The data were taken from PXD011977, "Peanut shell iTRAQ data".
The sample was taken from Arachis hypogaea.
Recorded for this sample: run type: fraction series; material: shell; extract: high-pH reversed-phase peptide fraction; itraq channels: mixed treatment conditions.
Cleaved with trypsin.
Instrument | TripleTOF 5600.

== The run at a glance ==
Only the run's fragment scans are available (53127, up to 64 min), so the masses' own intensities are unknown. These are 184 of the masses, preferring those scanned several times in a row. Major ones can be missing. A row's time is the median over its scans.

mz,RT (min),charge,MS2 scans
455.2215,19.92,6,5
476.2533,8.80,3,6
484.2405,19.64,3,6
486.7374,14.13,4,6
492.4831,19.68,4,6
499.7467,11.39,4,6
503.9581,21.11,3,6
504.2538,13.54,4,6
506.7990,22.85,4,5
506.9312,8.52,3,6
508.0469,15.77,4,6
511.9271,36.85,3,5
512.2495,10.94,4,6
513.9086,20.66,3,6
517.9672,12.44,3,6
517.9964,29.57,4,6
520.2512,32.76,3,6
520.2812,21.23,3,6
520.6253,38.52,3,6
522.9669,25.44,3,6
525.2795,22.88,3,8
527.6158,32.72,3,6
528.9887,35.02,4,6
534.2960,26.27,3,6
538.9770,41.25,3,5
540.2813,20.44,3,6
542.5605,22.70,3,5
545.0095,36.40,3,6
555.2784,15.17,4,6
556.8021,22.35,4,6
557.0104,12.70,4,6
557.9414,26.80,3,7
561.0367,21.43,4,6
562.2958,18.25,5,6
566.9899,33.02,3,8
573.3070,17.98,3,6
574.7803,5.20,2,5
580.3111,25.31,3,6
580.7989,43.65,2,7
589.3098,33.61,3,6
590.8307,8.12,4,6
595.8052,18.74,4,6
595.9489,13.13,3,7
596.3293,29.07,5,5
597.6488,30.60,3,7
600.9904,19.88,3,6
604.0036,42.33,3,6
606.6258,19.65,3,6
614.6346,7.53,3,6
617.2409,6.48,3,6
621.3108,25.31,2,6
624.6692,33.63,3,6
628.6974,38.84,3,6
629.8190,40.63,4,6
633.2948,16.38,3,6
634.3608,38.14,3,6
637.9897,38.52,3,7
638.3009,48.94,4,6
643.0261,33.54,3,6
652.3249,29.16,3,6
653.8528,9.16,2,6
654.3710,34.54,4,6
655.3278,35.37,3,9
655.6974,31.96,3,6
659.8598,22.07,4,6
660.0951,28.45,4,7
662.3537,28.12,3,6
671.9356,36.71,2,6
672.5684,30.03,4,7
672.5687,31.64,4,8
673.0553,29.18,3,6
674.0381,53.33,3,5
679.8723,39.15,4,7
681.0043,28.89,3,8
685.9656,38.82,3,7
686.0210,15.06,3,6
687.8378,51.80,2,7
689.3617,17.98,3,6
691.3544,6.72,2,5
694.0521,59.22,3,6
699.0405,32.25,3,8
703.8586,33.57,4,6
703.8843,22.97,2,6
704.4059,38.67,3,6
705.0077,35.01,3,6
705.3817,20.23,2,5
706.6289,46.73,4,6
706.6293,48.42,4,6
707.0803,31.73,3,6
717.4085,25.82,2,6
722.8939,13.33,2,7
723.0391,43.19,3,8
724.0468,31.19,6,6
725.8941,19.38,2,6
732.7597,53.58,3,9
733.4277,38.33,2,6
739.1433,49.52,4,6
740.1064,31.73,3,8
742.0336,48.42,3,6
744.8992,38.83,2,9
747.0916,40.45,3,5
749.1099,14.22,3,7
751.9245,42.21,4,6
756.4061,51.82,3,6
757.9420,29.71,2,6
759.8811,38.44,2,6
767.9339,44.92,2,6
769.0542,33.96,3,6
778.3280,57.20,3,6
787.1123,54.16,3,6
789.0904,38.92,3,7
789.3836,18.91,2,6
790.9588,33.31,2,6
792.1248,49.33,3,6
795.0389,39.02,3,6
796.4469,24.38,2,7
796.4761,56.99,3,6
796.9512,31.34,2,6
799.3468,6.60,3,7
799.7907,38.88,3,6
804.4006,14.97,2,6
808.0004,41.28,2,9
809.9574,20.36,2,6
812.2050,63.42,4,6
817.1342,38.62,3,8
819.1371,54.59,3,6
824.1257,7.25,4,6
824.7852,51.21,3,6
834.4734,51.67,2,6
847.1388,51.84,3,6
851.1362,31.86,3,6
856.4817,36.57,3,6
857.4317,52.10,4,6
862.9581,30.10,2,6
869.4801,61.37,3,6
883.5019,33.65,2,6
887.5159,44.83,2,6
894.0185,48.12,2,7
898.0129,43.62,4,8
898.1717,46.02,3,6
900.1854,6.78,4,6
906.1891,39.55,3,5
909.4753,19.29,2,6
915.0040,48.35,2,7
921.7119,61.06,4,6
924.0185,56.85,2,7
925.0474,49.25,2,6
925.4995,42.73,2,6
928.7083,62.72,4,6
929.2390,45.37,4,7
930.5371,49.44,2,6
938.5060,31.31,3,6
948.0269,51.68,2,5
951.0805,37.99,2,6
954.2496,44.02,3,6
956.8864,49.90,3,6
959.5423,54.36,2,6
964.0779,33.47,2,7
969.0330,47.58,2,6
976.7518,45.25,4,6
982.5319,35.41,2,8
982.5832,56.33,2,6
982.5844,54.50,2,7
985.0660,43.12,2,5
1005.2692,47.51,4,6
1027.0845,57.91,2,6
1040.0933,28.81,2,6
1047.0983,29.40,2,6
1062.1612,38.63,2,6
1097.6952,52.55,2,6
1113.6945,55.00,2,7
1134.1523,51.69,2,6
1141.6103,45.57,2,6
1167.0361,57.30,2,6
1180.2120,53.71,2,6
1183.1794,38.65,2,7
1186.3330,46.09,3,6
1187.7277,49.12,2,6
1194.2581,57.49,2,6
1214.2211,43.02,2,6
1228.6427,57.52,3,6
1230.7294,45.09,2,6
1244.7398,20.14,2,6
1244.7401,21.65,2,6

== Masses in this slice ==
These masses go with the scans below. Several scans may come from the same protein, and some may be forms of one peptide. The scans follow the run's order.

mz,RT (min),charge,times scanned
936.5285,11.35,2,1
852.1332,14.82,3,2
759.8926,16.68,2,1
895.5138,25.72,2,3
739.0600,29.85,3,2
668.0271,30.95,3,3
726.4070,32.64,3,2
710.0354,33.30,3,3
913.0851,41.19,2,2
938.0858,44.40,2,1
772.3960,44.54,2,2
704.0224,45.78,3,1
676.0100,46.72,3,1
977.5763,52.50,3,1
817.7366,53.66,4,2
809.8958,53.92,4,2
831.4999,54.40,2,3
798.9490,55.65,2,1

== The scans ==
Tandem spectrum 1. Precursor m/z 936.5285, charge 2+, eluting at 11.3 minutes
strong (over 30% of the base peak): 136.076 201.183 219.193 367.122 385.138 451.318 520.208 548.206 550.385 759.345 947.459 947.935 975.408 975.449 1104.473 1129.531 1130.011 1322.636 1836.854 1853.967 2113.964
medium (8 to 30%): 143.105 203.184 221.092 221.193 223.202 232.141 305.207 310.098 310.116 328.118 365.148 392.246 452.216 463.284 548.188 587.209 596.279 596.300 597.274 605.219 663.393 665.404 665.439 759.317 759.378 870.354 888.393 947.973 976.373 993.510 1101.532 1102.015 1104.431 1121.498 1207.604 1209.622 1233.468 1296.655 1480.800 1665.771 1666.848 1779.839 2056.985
Peak assignments: 1322.636 b10 | 550.385 y2 | 451.318 y1 | 463.284 b2 | 392.246 b1 | 993.510 b7 | 663.393 b4 | 596.300 y8-H2O++ | 1296.655 y9 | 1209.622 y8 | 1480.800 y11 | 665.404 y3 | 1207.604 b9
First choice: (+304.21)-SALSSENVDDVK(+304.21) - 0.99
Protein: Endoplasmin homolog (Ahy_A07g034704, A0A445CCH7)

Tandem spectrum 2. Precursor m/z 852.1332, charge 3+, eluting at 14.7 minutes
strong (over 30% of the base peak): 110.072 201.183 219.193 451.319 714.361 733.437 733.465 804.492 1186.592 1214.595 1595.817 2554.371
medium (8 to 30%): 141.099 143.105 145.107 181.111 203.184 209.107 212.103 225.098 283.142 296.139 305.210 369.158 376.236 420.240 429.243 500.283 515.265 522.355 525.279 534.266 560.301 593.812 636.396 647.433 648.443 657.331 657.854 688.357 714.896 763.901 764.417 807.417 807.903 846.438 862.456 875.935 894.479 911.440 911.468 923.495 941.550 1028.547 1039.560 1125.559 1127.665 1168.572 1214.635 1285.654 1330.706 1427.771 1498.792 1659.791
Peak assignments: 733.465 y4 | 2554.371 precursor | 714.361 b10++ | 804.492 y5 | 451.319 y1 | 110.072 Imm-H | 1214.595 b8 | 1595.817 b12-H2O | 534.266 b7++ | 420.240 b1 | 807.417 b12++ | 225.098 SH internal | 941.550 y6 | 522.355 y2 | 212.103 PN internal | 763.901 b11++ | 688.357 b3-NH3 | 636.396 y3 | 657.331 b9++ | 283.142 APN internal | 911.468 b14++ | 875.935 b13++ | 846.438 precursor-NH3+++ | 525.279 b7-H2O++ | 1127.665 y8 | 923.495 b5
First choice: (+304.21)-DREFAGSFVNVSHAPNAK(+304.21) - 0.99
Protein: Tyrosinase copper-binding domain-containing protein (Ahy_B03g063277, A0A444ZWV1)

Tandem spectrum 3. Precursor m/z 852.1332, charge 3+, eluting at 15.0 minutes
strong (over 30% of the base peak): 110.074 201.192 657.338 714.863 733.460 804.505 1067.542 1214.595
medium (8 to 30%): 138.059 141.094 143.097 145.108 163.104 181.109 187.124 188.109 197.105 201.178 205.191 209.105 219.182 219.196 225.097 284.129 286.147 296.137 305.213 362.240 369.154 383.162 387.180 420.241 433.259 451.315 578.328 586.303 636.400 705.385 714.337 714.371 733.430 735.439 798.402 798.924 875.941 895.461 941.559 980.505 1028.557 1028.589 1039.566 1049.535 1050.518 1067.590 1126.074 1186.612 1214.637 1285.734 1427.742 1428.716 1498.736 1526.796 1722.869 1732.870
Same precursor as scan 2 and at about the same time. The peaks in common include scan 2's b8, b9++, b10++, b13++, y1, y3, y4 and y6.
Peak assignments: 733.460 y4 | 1067.542 b7 | 657.338 b9++ | 1214.595 b8 | 1526.796 b11 | 451.315 y1 | 1732.870 b13-H2O | 1186.612 a8 | 1427.742 b10 | 1050.518 b7-NH3 | 305.213 intact tag | 714.371 b10++ | 296.137 SHA internal | 705.385 b3 | 420.241 b1 | 798.402 b12-H2O++ | 941.559 y6 | 980.505 b6 | 875.941 b13++ | 636.400 y3 | 1049.535 b7-H2O | 1028.589 y7
First choice: (+304.21)-DREFAGSFVNVSHAPNAK(+304.21) - 0.99
Protein: Tyrosinase copper-binding domain-containing protein (Ahy_B03g063277, A0A444ZWV1)

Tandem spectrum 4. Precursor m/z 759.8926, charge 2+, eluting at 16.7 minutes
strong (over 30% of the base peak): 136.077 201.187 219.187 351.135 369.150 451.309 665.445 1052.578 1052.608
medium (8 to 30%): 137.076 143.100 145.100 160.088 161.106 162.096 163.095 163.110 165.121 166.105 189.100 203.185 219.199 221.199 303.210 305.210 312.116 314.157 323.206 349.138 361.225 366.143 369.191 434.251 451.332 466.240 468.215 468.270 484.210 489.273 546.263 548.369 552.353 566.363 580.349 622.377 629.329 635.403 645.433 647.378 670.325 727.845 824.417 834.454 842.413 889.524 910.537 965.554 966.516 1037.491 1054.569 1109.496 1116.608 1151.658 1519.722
Peak assignments: no assignments
First choice: no confident match

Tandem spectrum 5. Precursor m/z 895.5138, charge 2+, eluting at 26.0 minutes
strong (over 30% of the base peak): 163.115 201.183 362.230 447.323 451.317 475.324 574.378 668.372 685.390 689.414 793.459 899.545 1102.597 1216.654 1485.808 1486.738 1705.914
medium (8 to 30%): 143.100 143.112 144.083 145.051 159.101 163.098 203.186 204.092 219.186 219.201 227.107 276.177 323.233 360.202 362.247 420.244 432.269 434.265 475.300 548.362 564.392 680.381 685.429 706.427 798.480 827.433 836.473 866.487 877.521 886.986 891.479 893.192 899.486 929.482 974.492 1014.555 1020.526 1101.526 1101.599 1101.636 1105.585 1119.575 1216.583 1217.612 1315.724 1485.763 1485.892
Peak assignments: 899.545 y8 | 689.414 b4 | 685.390 y6 | 362.230 b1 | 574.378 b3 | 668.372 y6-NH3 | 475.324 b2 | 447.323 a2 | 1105.585 b8 | 1014.555 y9 | 891.479 b6 | 798.480 y7 | 886.986 precursor-NH3++ | 1101.599 y10 | 974.492 b7-H2O | 1315.724 b10
First choice: (+304.21)-GLVDSDTLPLNVSR - 0.99
Protein: Endoplasmin homolog (Ahy_A07g034704, A0A445CCH7)

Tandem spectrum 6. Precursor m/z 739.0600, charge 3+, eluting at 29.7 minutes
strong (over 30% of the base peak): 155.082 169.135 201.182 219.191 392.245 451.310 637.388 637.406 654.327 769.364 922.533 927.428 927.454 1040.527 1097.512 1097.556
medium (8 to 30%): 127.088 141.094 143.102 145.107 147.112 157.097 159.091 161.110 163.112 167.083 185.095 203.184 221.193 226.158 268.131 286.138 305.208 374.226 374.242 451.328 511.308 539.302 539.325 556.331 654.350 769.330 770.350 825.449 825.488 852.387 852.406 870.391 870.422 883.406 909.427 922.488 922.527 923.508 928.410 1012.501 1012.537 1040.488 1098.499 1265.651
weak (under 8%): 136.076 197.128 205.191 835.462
Peak assignments: 927.428 b6 | 1097.556 b8 | 451.310 y1 | 1040.527 b7 | 769.364 b4 | 392.245 b1 | 637.406 y2 | 825.488 y4 | 922.527 y5 | 654.350 b3 | 909.427 b6-H2O | 159.091 Imm-W | 1012.537 a7 | 511.308 y6++ | 539.302 b2 | 870.422 b5 | 852.406 b5-H2O
First choice: (+304.21)-SFDDTGLGPVPSTWK(+304.21) - 0.99
Protein: Subtilisin-like protease SBT1.7 (Ahy_A01g003473, A0A445ETI5)

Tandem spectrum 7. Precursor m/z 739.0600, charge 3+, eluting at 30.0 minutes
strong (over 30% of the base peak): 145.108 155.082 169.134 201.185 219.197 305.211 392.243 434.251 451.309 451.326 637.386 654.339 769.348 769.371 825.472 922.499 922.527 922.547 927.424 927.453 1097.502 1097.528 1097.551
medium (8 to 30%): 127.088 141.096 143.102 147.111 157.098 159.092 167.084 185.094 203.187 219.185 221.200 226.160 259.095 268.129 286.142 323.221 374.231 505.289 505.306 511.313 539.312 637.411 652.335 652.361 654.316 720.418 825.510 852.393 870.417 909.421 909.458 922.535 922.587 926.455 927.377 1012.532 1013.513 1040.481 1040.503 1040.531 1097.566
The same precursor as scan 6 and at about the same time. The peaks in common include scan 6's b3, b4, b5, b6, b7, b8, y4 and y5.
Peak assignments: 922.527 y5 | 927.424 b6 | 451.326 y1 | 1097.551 b8 | 769.371 b4 | 637.386 y2 | 392.243 b1 | 654.339 b3 | 825.472 y4 | 305.211 intact tag | 1040.531 b7 | 268.129 PST-H2O internal | 286.142 PST internal | 159.092 Imm-W | 539.312 b2 | 870.417 b5 | 226.160 y1++ | 511.313 a2 | 852.393 b5-H2O | 909.421 b6-H2O
First choice: (+304.21)-SFDDTGLGPVPSTWK(+304.21) - 0.99
Protein: Subtilisin-like protease SBT1.7 (Ahy_A01g003473, A0A445ETI5)

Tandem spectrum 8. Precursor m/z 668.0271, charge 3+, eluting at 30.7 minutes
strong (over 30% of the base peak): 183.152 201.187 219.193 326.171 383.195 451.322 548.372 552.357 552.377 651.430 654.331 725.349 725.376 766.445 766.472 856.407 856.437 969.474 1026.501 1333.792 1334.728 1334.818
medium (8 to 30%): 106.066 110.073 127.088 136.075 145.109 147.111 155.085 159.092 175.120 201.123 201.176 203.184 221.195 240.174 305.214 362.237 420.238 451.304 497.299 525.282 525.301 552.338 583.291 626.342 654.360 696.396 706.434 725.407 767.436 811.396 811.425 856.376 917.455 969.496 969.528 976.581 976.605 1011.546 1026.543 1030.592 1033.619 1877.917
Peak assignments: 725.376 b4 | 856.407 b5 | 654.331 b3 | 552.357 y2 | 451.322 y1 | 766.472 y4 | 326.171 PID internal | 383.195 GPID internal | 651.430 y3 | 1026.543 b7 | 969.496 b6 | 525.301 b2 | 305.214 intact tag | 1033.619 y7 | 362.237 b1 | 497.299 a2 | 626.342 a3 | 976.605 y6 | 136.075 Imm-Y
First choice: (+304.21)-GYEAMLGPIDVTK(+304.21) - 0.99
Protein: Subtilisin-like protease SBT1.7 (Ahy_A01g003473, A0A445ETI5)

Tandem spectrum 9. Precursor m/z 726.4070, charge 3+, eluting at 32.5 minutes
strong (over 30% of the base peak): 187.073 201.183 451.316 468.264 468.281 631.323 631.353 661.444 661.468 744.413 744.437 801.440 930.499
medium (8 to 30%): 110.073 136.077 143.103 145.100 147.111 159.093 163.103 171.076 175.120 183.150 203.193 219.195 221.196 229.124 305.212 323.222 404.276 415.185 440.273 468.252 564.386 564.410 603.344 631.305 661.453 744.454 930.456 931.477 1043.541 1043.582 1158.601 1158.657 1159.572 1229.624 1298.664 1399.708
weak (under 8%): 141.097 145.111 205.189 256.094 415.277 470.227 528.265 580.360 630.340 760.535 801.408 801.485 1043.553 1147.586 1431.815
Peak assignments: 451.316 y1 | 930.499 b5 | 468.281 b1 | 744.413 b3 | 801.440 b4 | 136.077 Imm-Y | 1158.601 b7 | 305.212 intact tag | 603.344 a2 | 440.273 a1 | 564.410 y2 | 661.453 y3 | 415.185 GEID internal | 1298.664 b9-H2O | 1229.624 b8 | 1399.708 b10-H2O | 1043.582 b6 | 760.535 y4
First choice: (+304.21)-YYIGEIDASTVPLK(+304.21) - 0.99
Protein: Cytochrome b5 heme-binding domain-containing protein (Ahy_A08g037941, A0A445BS87)

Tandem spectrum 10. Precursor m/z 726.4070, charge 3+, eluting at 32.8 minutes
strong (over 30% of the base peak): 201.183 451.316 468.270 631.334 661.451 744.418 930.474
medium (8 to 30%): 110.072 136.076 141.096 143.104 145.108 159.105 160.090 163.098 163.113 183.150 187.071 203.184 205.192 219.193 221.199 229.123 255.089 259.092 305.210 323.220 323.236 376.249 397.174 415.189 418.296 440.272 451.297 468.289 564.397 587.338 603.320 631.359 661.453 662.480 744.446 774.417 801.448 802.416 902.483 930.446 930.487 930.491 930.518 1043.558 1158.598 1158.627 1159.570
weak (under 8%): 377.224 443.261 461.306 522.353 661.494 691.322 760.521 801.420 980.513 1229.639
Same precursor as scan 9 and at about the same time. The peaks in common include that scan's b5, b6, b7, b8, y1, y2, y3 and y4.
Peak assignments: 451.316 y1 | 631.334 b2 | 468.270 b1 | 744.418 b3 | 136.076 Imm-Y | 564.397 y2 | 305.210 intact tag | 661.453 y3 | 801.448 b4 | 1043.558 b6 | 930.487 b5 | 1158.598 b7 | 1229.639 b8 | 760.521 y4
First choice: (+304.21)-YYIGEIDASTVPLK(+304.21) - 0.99
Protein: Cytochrome b5 heme-binding domain-containing protein (Ahy_A08g037941, A0A445BS87)

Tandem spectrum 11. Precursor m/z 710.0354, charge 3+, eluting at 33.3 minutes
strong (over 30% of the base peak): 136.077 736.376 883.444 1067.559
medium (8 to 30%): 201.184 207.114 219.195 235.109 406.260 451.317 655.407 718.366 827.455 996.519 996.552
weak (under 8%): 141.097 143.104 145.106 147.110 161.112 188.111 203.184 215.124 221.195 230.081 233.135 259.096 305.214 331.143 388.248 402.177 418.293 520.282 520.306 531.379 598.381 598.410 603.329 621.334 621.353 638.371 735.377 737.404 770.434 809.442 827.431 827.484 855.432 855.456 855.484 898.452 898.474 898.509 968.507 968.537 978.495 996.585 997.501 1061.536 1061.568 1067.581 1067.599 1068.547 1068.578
Peak assignments: 883.444 b5 | 736.376 b4 | 136.077 Imm-Y | 1067.559 b7 | 451.317 y1 | 996.519 b6 | 655.407 y3 | 827.455 y5 | 207.114 AY-CO internal | 718.366 b4-H2O | 406.260 b1 | 235.109 AY internal | 520.306 b2 | 898.509 y6 | 598.381 y2 | 770.434 y4 | 305.214 intact tag | 855.456 a5 | 968.537 a6 | 1061.568 y7 | 621.353 b3 | 809.442 y5-H2O | 603.329 b3-H2O | 638.371 y3-NH3
First choice: (+304.21)-TNTDFLAYAGDGFK(+304.21) - 0.99
Protein: 23 kDa subunit of oxygen evolving system of photosystem II (Ahy_A07g031437, A0A445C3V2)

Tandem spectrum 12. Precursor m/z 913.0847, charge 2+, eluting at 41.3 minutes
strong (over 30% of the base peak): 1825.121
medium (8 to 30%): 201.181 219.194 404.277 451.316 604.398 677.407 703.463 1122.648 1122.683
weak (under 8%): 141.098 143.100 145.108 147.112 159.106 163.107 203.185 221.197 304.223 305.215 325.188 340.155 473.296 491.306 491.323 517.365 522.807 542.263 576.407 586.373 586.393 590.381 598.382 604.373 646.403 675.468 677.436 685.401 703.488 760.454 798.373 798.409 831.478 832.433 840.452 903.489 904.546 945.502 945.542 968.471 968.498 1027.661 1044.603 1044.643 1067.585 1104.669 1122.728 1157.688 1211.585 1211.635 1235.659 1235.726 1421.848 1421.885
Peak assignments: 404.277 b1 | 703.463 b4 | 1122.683 y7 | 451.316 y1 | 604.398 b3 | 491.306 b2 | 1421.885 y10 | 473.296 b2-H2O | 586.393 b3-H2O | 576.407 a3 | 1104.669 y7-H2O | 598.382 y2 | 675.468 a4 | 1122.728 b8-H2O | 904.546 precursor-NH3++ | 325.188 VPQ internal | 1027.661 b7
First choice: (+304.21)-VSIVPQVLSFK(+304.21) - 0.99
Protein: Subtilisin-like protease SBT1.7 (Ahy_A01g003473, A0A445ETI5)

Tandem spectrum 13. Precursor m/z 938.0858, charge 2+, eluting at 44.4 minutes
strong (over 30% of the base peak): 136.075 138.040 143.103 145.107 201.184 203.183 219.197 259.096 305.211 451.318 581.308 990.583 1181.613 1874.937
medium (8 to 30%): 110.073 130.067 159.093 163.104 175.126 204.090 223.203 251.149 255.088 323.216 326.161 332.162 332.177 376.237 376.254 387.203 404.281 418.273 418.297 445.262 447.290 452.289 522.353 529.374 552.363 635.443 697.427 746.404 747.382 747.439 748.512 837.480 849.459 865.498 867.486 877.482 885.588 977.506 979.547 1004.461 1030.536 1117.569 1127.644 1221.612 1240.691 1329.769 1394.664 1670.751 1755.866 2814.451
Peak assignments: 451.318 y1 | 877.482 b6 | 376.254 b1 | 522.353 y2 | 635.443 y3 | 110.073 Imm-H | 1240.691 b9 | 447.290 b2 | 885.588 y5 | 748.512 y4 | 1329.769 y9
First choice: (+304.21)-AAVEAMIHILAK(+304.21) - 0.99
Protein: Ketoreductase domain-containing protein (Ahy_A06g029270, A0A445CT02)

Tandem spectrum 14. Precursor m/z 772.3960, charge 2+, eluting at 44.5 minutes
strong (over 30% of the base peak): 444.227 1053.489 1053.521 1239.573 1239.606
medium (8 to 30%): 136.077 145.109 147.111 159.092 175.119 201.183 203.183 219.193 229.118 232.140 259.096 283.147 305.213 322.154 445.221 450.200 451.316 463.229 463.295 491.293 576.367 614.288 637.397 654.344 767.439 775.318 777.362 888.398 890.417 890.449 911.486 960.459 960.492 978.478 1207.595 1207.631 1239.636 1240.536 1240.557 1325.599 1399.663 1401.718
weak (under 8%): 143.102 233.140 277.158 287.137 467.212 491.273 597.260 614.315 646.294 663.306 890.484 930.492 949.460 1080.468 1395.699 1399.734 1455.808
Peak assignments: 1053.489 y7 | 175.119 y1 | 491.293 b1 | 136.077 Imm-Y | 890.449 y6 | 305.213 intact tag | 767.439 b3 | 450.200 y3-NH3 | 654.344 b2 | 159.092 Imm-W | 463.295 a1 | 614.288 y4 | 777.362 y5 | 287.137 y2-NH3 | 597.260 y4-NH3 | 930.492 b4
First choice: (+304.21)-WYLYFYER - 0.98
Protein: Tyrosinase copper-binding domain-containing protein (Ahy_B03g063277, A0A444ZWV1)

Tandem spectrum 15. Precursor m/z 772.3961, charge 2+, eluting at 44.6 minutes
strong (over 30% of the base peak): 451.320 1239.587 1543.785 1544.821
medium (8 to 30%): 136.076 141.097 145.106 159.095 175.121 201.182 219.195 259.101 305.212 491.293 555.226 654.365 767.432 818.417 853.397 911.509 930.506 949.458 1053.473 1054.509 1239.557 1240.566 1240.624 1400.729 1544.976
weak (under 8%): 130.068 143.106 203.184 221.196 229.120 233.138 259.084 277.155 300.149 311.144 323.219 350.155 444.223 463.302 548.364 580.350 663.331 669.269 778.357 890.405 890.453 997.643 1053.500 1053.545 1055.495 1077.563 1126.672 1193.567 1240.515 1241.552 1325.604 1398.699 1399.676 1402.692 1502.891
Same precursor as scan 14 and at about the same time. The peaks in common include scan 14's b1, b3, b4, y1, y6 and y7.
Peak assignments: 1543.785 precursor | 175.121 y1 | 305.212 intact tag | 136.076 Imm-Y | 491.293 b1 | 1240.624 b6 | 654.365 b2 | 930.506 b4 | 767.432 b3 | 890.453 y6 | 1053.500 y7 | 1077.563 b5 | 463.302 a1
First choice: (+304.21)-WYLYFYER - 0.99
Protein: Tyrosinase copper-binding domain-containing protein (Ahy_B03g063277, A0A444ZWV1)

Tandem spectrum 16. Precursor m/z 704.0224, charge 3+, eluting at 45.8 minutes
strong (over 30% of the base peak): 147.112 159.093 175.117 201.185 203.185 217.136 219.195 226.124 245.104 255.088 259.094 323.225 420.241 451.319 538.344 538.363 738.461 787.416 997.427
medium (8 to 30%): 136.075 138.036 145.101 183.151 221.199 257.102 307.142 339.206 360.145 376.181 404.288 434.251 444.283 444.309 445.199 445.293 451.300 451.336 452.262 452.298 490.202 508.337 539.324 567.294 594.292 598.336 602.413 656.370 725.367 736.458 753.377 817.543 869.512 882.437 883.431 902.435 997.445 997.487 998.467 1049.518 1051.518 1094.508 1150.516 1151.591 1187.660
Peak assignments: 538.344 y2 | 420.241 b1 | 451.319 y1 | 159.093 Imm-W | 738.461 y4 | 997.445 b5 | 753.377 b3 | 1094.508 b6 | 882.437 b4 | 869.512 y5
First choice: (+304.21)-DFWEDPFMSISK(+304.21) - 0.99
Protein: protein-serine/threonine phosphatase (Ahy_B03g062227, A0A444ZTJ1)

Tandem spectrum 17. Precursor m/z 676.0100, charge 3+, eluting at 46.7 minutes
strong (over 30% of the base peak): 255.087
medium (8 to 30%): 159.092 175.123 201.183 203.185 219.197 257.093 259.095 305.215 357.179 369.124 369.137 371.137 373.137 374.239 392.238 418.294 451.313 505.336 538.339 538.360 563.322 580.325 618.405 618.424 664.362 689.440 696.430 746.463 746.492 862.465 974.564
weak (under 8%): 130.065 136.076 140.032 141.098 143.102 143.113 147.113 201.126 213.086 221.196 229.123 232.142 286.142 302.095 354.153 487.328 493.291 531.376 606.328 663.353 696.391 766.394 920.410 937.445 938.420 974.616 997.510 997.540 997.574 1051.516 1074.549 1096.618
Peak assignments: 159.092 Imm-W | 563.322 y5 | 580.325 b3 | 862.465 y7 | 766.394 b4 | 1074.549 y9 | 493.291 b2
First choice: (+304.21)-TSSWVSPDWLTSLSR - 0.90
Protein: Carotene epsilon-monooxygenase (Ahy_A02g005548, A0A445E764)
Likely co-fragmented peptide: (+304.21)-SILAGLDLNC(+57.02)GNFLGR, 3+, precursor 675.35. Ions: 606.328 y5 | 618.405 b3 | 663.353 y6 | 746.463 b5

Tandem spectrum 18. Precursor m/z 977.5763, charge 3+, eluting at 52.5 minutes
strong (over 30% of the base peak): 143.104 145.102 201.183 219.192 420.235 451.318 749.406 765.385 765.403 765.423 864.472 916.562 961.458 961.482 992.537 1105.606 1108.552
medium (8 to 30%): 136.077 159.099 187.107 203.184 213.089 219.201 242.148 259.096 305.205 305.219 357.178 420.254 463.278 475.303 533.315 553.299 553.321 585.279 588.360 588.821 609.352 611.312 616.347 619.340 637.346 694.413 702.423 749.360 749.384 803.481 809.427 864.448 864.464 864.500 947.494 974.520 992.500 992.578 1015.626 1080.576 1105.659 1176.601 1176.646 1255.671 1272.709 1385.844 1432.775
Peak assignments: 992.537 b7 | 451.318 y1 | 765.403 b5 | 916.562 y5 | 1105.606 b8 | 864.472 b6 | 1272.709 y8 | 1432.775 b11 | 803.481 y4 | 357.178 QEV internal | 1176.646 b9 | 1255.671 y8-NH3 | 702.423 y3 | 609.352 a4 | 1015.626 y6 | 463.278 b2 | 637.346 b4 | 619.340 b4-H2O | 974.520 b7-H2O
First choice: (+304.21)-GTSSQVQLAQQLIQEVITNHK(+304.21) - 0.99
Protein: K Homology domain-containing protein (Ahy_A01g001571, A0A445ENZ8)

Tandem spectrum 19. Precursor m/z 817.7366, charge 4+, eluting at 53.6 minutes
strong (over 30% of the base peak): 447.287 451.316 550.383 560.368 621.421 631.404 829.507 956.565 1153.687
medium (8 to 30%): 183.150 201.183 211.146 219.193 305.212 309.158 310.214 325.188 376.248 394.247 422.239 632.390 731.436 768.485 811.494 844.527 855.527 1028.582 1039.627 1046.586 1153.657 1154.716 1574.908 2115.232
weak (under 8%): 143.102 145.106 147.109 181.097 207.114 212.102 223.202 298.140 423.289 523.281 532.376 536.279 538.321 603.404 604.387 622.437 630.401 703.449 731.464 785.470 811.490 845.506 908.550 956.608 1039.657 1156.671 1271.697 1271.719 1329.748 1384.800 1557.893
Peak assignments: 631.404 b4 | 451.316 y1 | 829.507 b6 | 560.368 b3 | 1153.687 b9 | 550.383 y2 | 621.421 y3 | 447.287 b2 | 956.565 y6 | 422.239 PLNP internal | 325.188 PLN internal | 376.248 b1 | 811.494 b6-H2O | 855.527 y5 | 768.485 y4 | 2115.232 y17 | 1574.908 b13 | 305.212 intact tag | 1557.893 b13-NH3 | 212.102 NP internal | 532.376 a3 | 1271.719 y9 | 1039.657 b8 | 1156.671 y8 | 908.550 b7-H2O | 604.387 y3-NH3 | 538.321 PLVLN(+0.98) internal | 1384.800 y10
First choice: (+304.21)-AALAPTPLNPPNLPLVLN(+0.98)SITSFAVK(+304.21) - 0.90
Protein: a variant or close relative of Tyrosinase copper-binding domain-containing protein (Ahy_B03g063277, A0A444ZWV1)

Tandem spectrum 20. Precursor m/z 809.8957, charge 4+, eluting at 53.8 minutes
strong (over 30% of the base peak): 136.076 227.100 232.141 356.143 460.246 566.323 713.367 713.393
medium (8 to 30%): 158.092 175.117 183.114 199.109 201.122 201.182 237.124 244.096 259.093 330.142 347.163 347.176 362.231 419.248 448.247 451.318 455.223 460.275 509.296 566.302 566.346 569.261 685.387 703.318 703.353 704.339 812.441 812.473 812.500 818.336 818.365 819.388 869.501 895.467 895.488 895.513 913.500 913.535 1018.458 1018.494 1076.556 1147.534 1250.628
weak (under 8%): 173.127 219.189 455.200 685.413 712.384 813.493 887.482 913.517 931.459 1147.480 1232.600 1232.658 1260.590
Peak assignments: 232.141 y2 | 713.393 b4 | 566.323 b3 | 136.076 Imm-Y | 356.143 PEE internal | 227.100 PE internal | 460.246 y4 | 818.365 y8 | 895.488 b6-H2O | 362.231 b1 | 347.163 y3 | 812.473 b5 | 1018.494 y10 | 175.117 y1 | 199.109 PE-CO internal | 509.296 b2 | 259.093 EE internal | 1076.556 b7 | 330.142 y3-NH3 | 201.122 VT internal | 158.092 y1-NH3 | 183.114 VT-H2O internal | 1147.534 y11 | 1250.628 b9 | 1260.590 y12 | 931.459 y9 | 913.517 b6 | 173.127 VT-CO internal
First choice: (+304.21)-GFGFVTYSSPEEVNSAIESLDGADLN(+0.98)GR - 0.99
Protein: RRM domain-containing protein (Ahy_A02g005501, A0A445E6X1)

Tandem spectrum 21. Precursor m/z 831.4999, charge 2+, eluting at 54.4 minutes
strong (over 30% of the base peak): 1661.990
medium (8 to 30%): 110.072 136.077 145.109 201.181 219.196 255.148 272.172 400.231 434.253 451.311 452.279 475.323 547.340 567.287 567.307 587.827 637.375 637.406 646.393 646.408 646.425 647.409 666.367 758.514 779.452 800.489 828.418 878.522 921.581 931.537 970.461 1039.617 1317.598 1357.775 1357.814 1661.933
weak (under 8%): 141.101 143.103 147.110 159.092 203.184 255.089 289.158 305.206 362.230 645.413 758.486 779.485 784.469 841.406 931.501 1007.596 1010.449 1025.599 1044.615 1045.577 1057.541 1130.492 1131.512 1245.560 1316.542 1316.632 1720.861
Peak assignments: 1661.990 precursor | 451.311 y1 | 567.307 b2 | 666.367 b3 | 452.279 b1 | 878.522 b5 | 779.452 b4 | 637.406 y2 | 159.092 Imm-W | 1025.599 b6 | 1007.596 b6-H2O | 784.469 y3
First choice: (+304.21)-FDVLVFWK(+304.21) - 0.99
Protein: Tyrosinase copper-binding domain-containing protein (Ahy_B03g063277, A0A444ZWV1)

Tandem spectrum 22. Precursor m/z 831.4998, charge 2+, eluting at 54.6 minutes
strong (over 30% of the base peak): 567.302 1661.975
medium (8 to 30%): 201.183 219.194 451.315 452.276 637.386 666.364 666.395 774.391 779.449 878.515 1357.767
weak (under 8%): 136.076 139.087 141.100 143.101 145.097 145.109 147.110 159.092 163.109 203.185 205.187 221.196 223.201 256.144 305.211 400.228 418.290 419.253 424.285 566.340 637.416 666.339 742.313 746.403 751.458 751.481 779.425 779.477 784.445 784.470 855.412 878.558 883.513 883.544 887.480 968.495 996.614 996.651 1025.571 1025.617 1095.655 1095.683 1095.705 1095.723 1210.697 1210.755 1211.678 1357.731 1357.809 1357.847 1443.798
Same precursor as scan 21 and at about the same time. The peaks in common include that scan's b1, b2, b3, b4, b5, b6, y1 and y3.
Peak assignments: 1661.975 precursor | 567.302 b2 | 878.515 b5 | 637.386 y2 | 451.315 y1 | 779.449 b4 | 666.364 b3 | 452.276 b1 | 784.470 y3 | 1210.697 y7 | 305.211 intact tag | 1025.617 b6 | 1095.683 y6 | 996.614 y5 | 159.092 Imm-W | 883.544 y4 | 1211.678 b7 | 424.285 a1 | 751.458 a4
First choice: (+304.21)-FDVLVFWK(+304.21) - 0.99
Protein: Tyrosinase copper-binding domain-containing protein (Ahy_B03g063277, A0A444ZWV1)

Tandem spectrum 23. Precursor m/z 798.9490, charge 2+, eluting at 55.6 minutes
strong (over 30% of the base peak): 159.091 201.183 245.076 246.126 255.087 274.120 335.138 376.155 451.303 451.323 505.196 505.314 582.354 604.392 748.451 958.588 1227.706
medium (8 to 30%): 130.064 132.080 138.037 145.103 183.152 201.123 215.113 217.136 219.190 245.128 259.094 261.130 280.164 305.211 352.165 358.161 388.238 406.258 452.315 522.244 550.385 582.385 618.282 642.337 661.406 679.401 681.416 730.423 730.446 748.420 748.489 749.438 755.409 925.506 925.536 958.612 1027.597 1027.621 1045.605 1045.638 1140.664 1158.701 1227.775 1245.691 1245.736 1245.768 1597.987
Peak assignments: 159.091 Imm-W | 748.451 b5 | 1227.706 b10-H2O | 604.392 b3 | 958.588 b7 | 661.406 b4 | 406.258 b1 | 730.446 b5-H2O | 305.211 intact tag | 1158.701 b9 | 1027.621 b8-H2O | 1045.605 b8 | 352.165 y2 | 1245.736 b10
First choice: (+304.21)-TVVGSPISISWF - 0.99
Protein: Subtilisin-like protease SBT1.7 (Ahy_A01g003473, A0A445ETI5)

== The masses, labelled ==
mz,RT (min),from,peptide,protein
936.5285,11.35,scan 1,(+304.21)-SALSSENVDDVK(+304.21),Endoplasmin homolog (A0A445CCH7)
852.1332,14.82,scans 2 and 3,(+304.21)-DREFAGSFVNVSHAPNAK(+304.21),Tyrosinase copper-binding domain-containing protein (A0A444ZWV1)
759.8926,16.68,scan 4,unknown,-
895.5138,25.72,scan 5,(+304.21)-GLVDSDTLPLNVSR,Endoplasmin homolog (A0A445CCH7)
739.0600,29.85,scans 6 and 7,(+304.21)-SFDDTGLGPVPSTWK(+304.21),Subtilisin-like protease SBT1.7 (A0A445ETI5)
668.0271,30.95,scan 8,(+304.21)-GYEAMLGPIDVTK(+304.21),Subtilisin-like protease SBT1.7 (A0A445ETI5)
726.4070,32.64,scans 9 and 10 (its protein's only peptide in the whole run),(+304.21)-YYIGEIDASTVPLK(+304.21),Cytochrome b5 heme-binding domain-containing protein (A0A445BS87) (rests on one peptide)
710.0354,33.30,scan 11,(+304.21)-TNTDFLAYAGDGFK(+304.21),23 kDa subunit of oxygen evolving system of photosystem II (A0A445C3V2)
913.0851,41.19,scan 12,(+304.21)-VSIVPQVLSFK(+304.21),Subtilisin-like protease SBT1.7 (A0A445ETI5)
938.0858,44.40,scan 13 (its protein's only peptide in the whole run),(+304.21)-AAVEAMIHILAK(+304.21),Ketoreductase domain-containing protein (A0A445CT02) (rests on one peptide)
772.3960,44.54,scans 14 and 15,(+304.21)-WYLYFYER,Tyrosinase copper-binding domain-containing protein (A0A444ZWV1)
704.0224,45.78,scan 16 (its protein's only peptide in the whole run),(+304.21)-DFWEDPFMSISK(+304.21),protein-serine/threonine phosphatase (A0A444ZTJ1) (rests on one peptide)
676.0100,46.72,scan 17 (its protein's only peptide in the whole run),(+304.21)-TSSWVSPDWLTSLSR,Carotene epsilon-monooxygenase (A0A445E764) (rests on one peptide)
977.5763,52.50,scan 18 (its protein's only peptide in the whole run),(+304.21)-GTSSQVQLAQQLIQEVITNHK(+304.21),K Homology domain-containing protein (A0A445ENZ8) (rests on one peptide)
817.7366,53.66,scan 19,(+304.21)-AALAPTPLNPPNLPLVLN(+0.98)SITSFAVK(+304.21),a variant or close relative of Tyrosinase copper-binding domain-containing protein (A0A444ZWV1)
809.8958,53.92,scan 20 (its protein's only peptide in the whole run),(+304.21)-GFGFVTYSSPEEVNSAIESLDGADLN(+0.98)GR,RRM domain-containing protein (A0A445E6X1) (rests on one peptide)
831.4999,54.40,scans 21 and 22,(+304.21)-FDVLVFWK(+304.21),Tyrosinase copper-binding domain-containing protein (A0A444ZWV1)
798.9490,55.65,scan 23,(+304.21)-TVVGSPISISWF,Subtilisin-like protease SBT1.7 (A0A445ETI5)

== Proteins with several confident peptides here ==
- Scans 1 and 5: 2 peptides of Endoplasmin homolog (Ahy_A07g034704, A0A445CCH7). These scans cover residues 441-454 and 648-659 of its 805 residues.
- Scans 2, 3, 14, 15, 19, 21 and 22: 4 peptides of Tyrosinase copper-binding domain-containing protein (Ahy_B03g063277, A0A444ZWV1) or of its close relatives.
- Scans 6, 7, 8, 12 and 23: 4 peptides of Subtilisin-like protease SBT1.7 (Ahy_A01g003473, A0A445ETI5). These scans cover residues 147-161, 188-200, 701-711 and 744-755 of its 755 residues.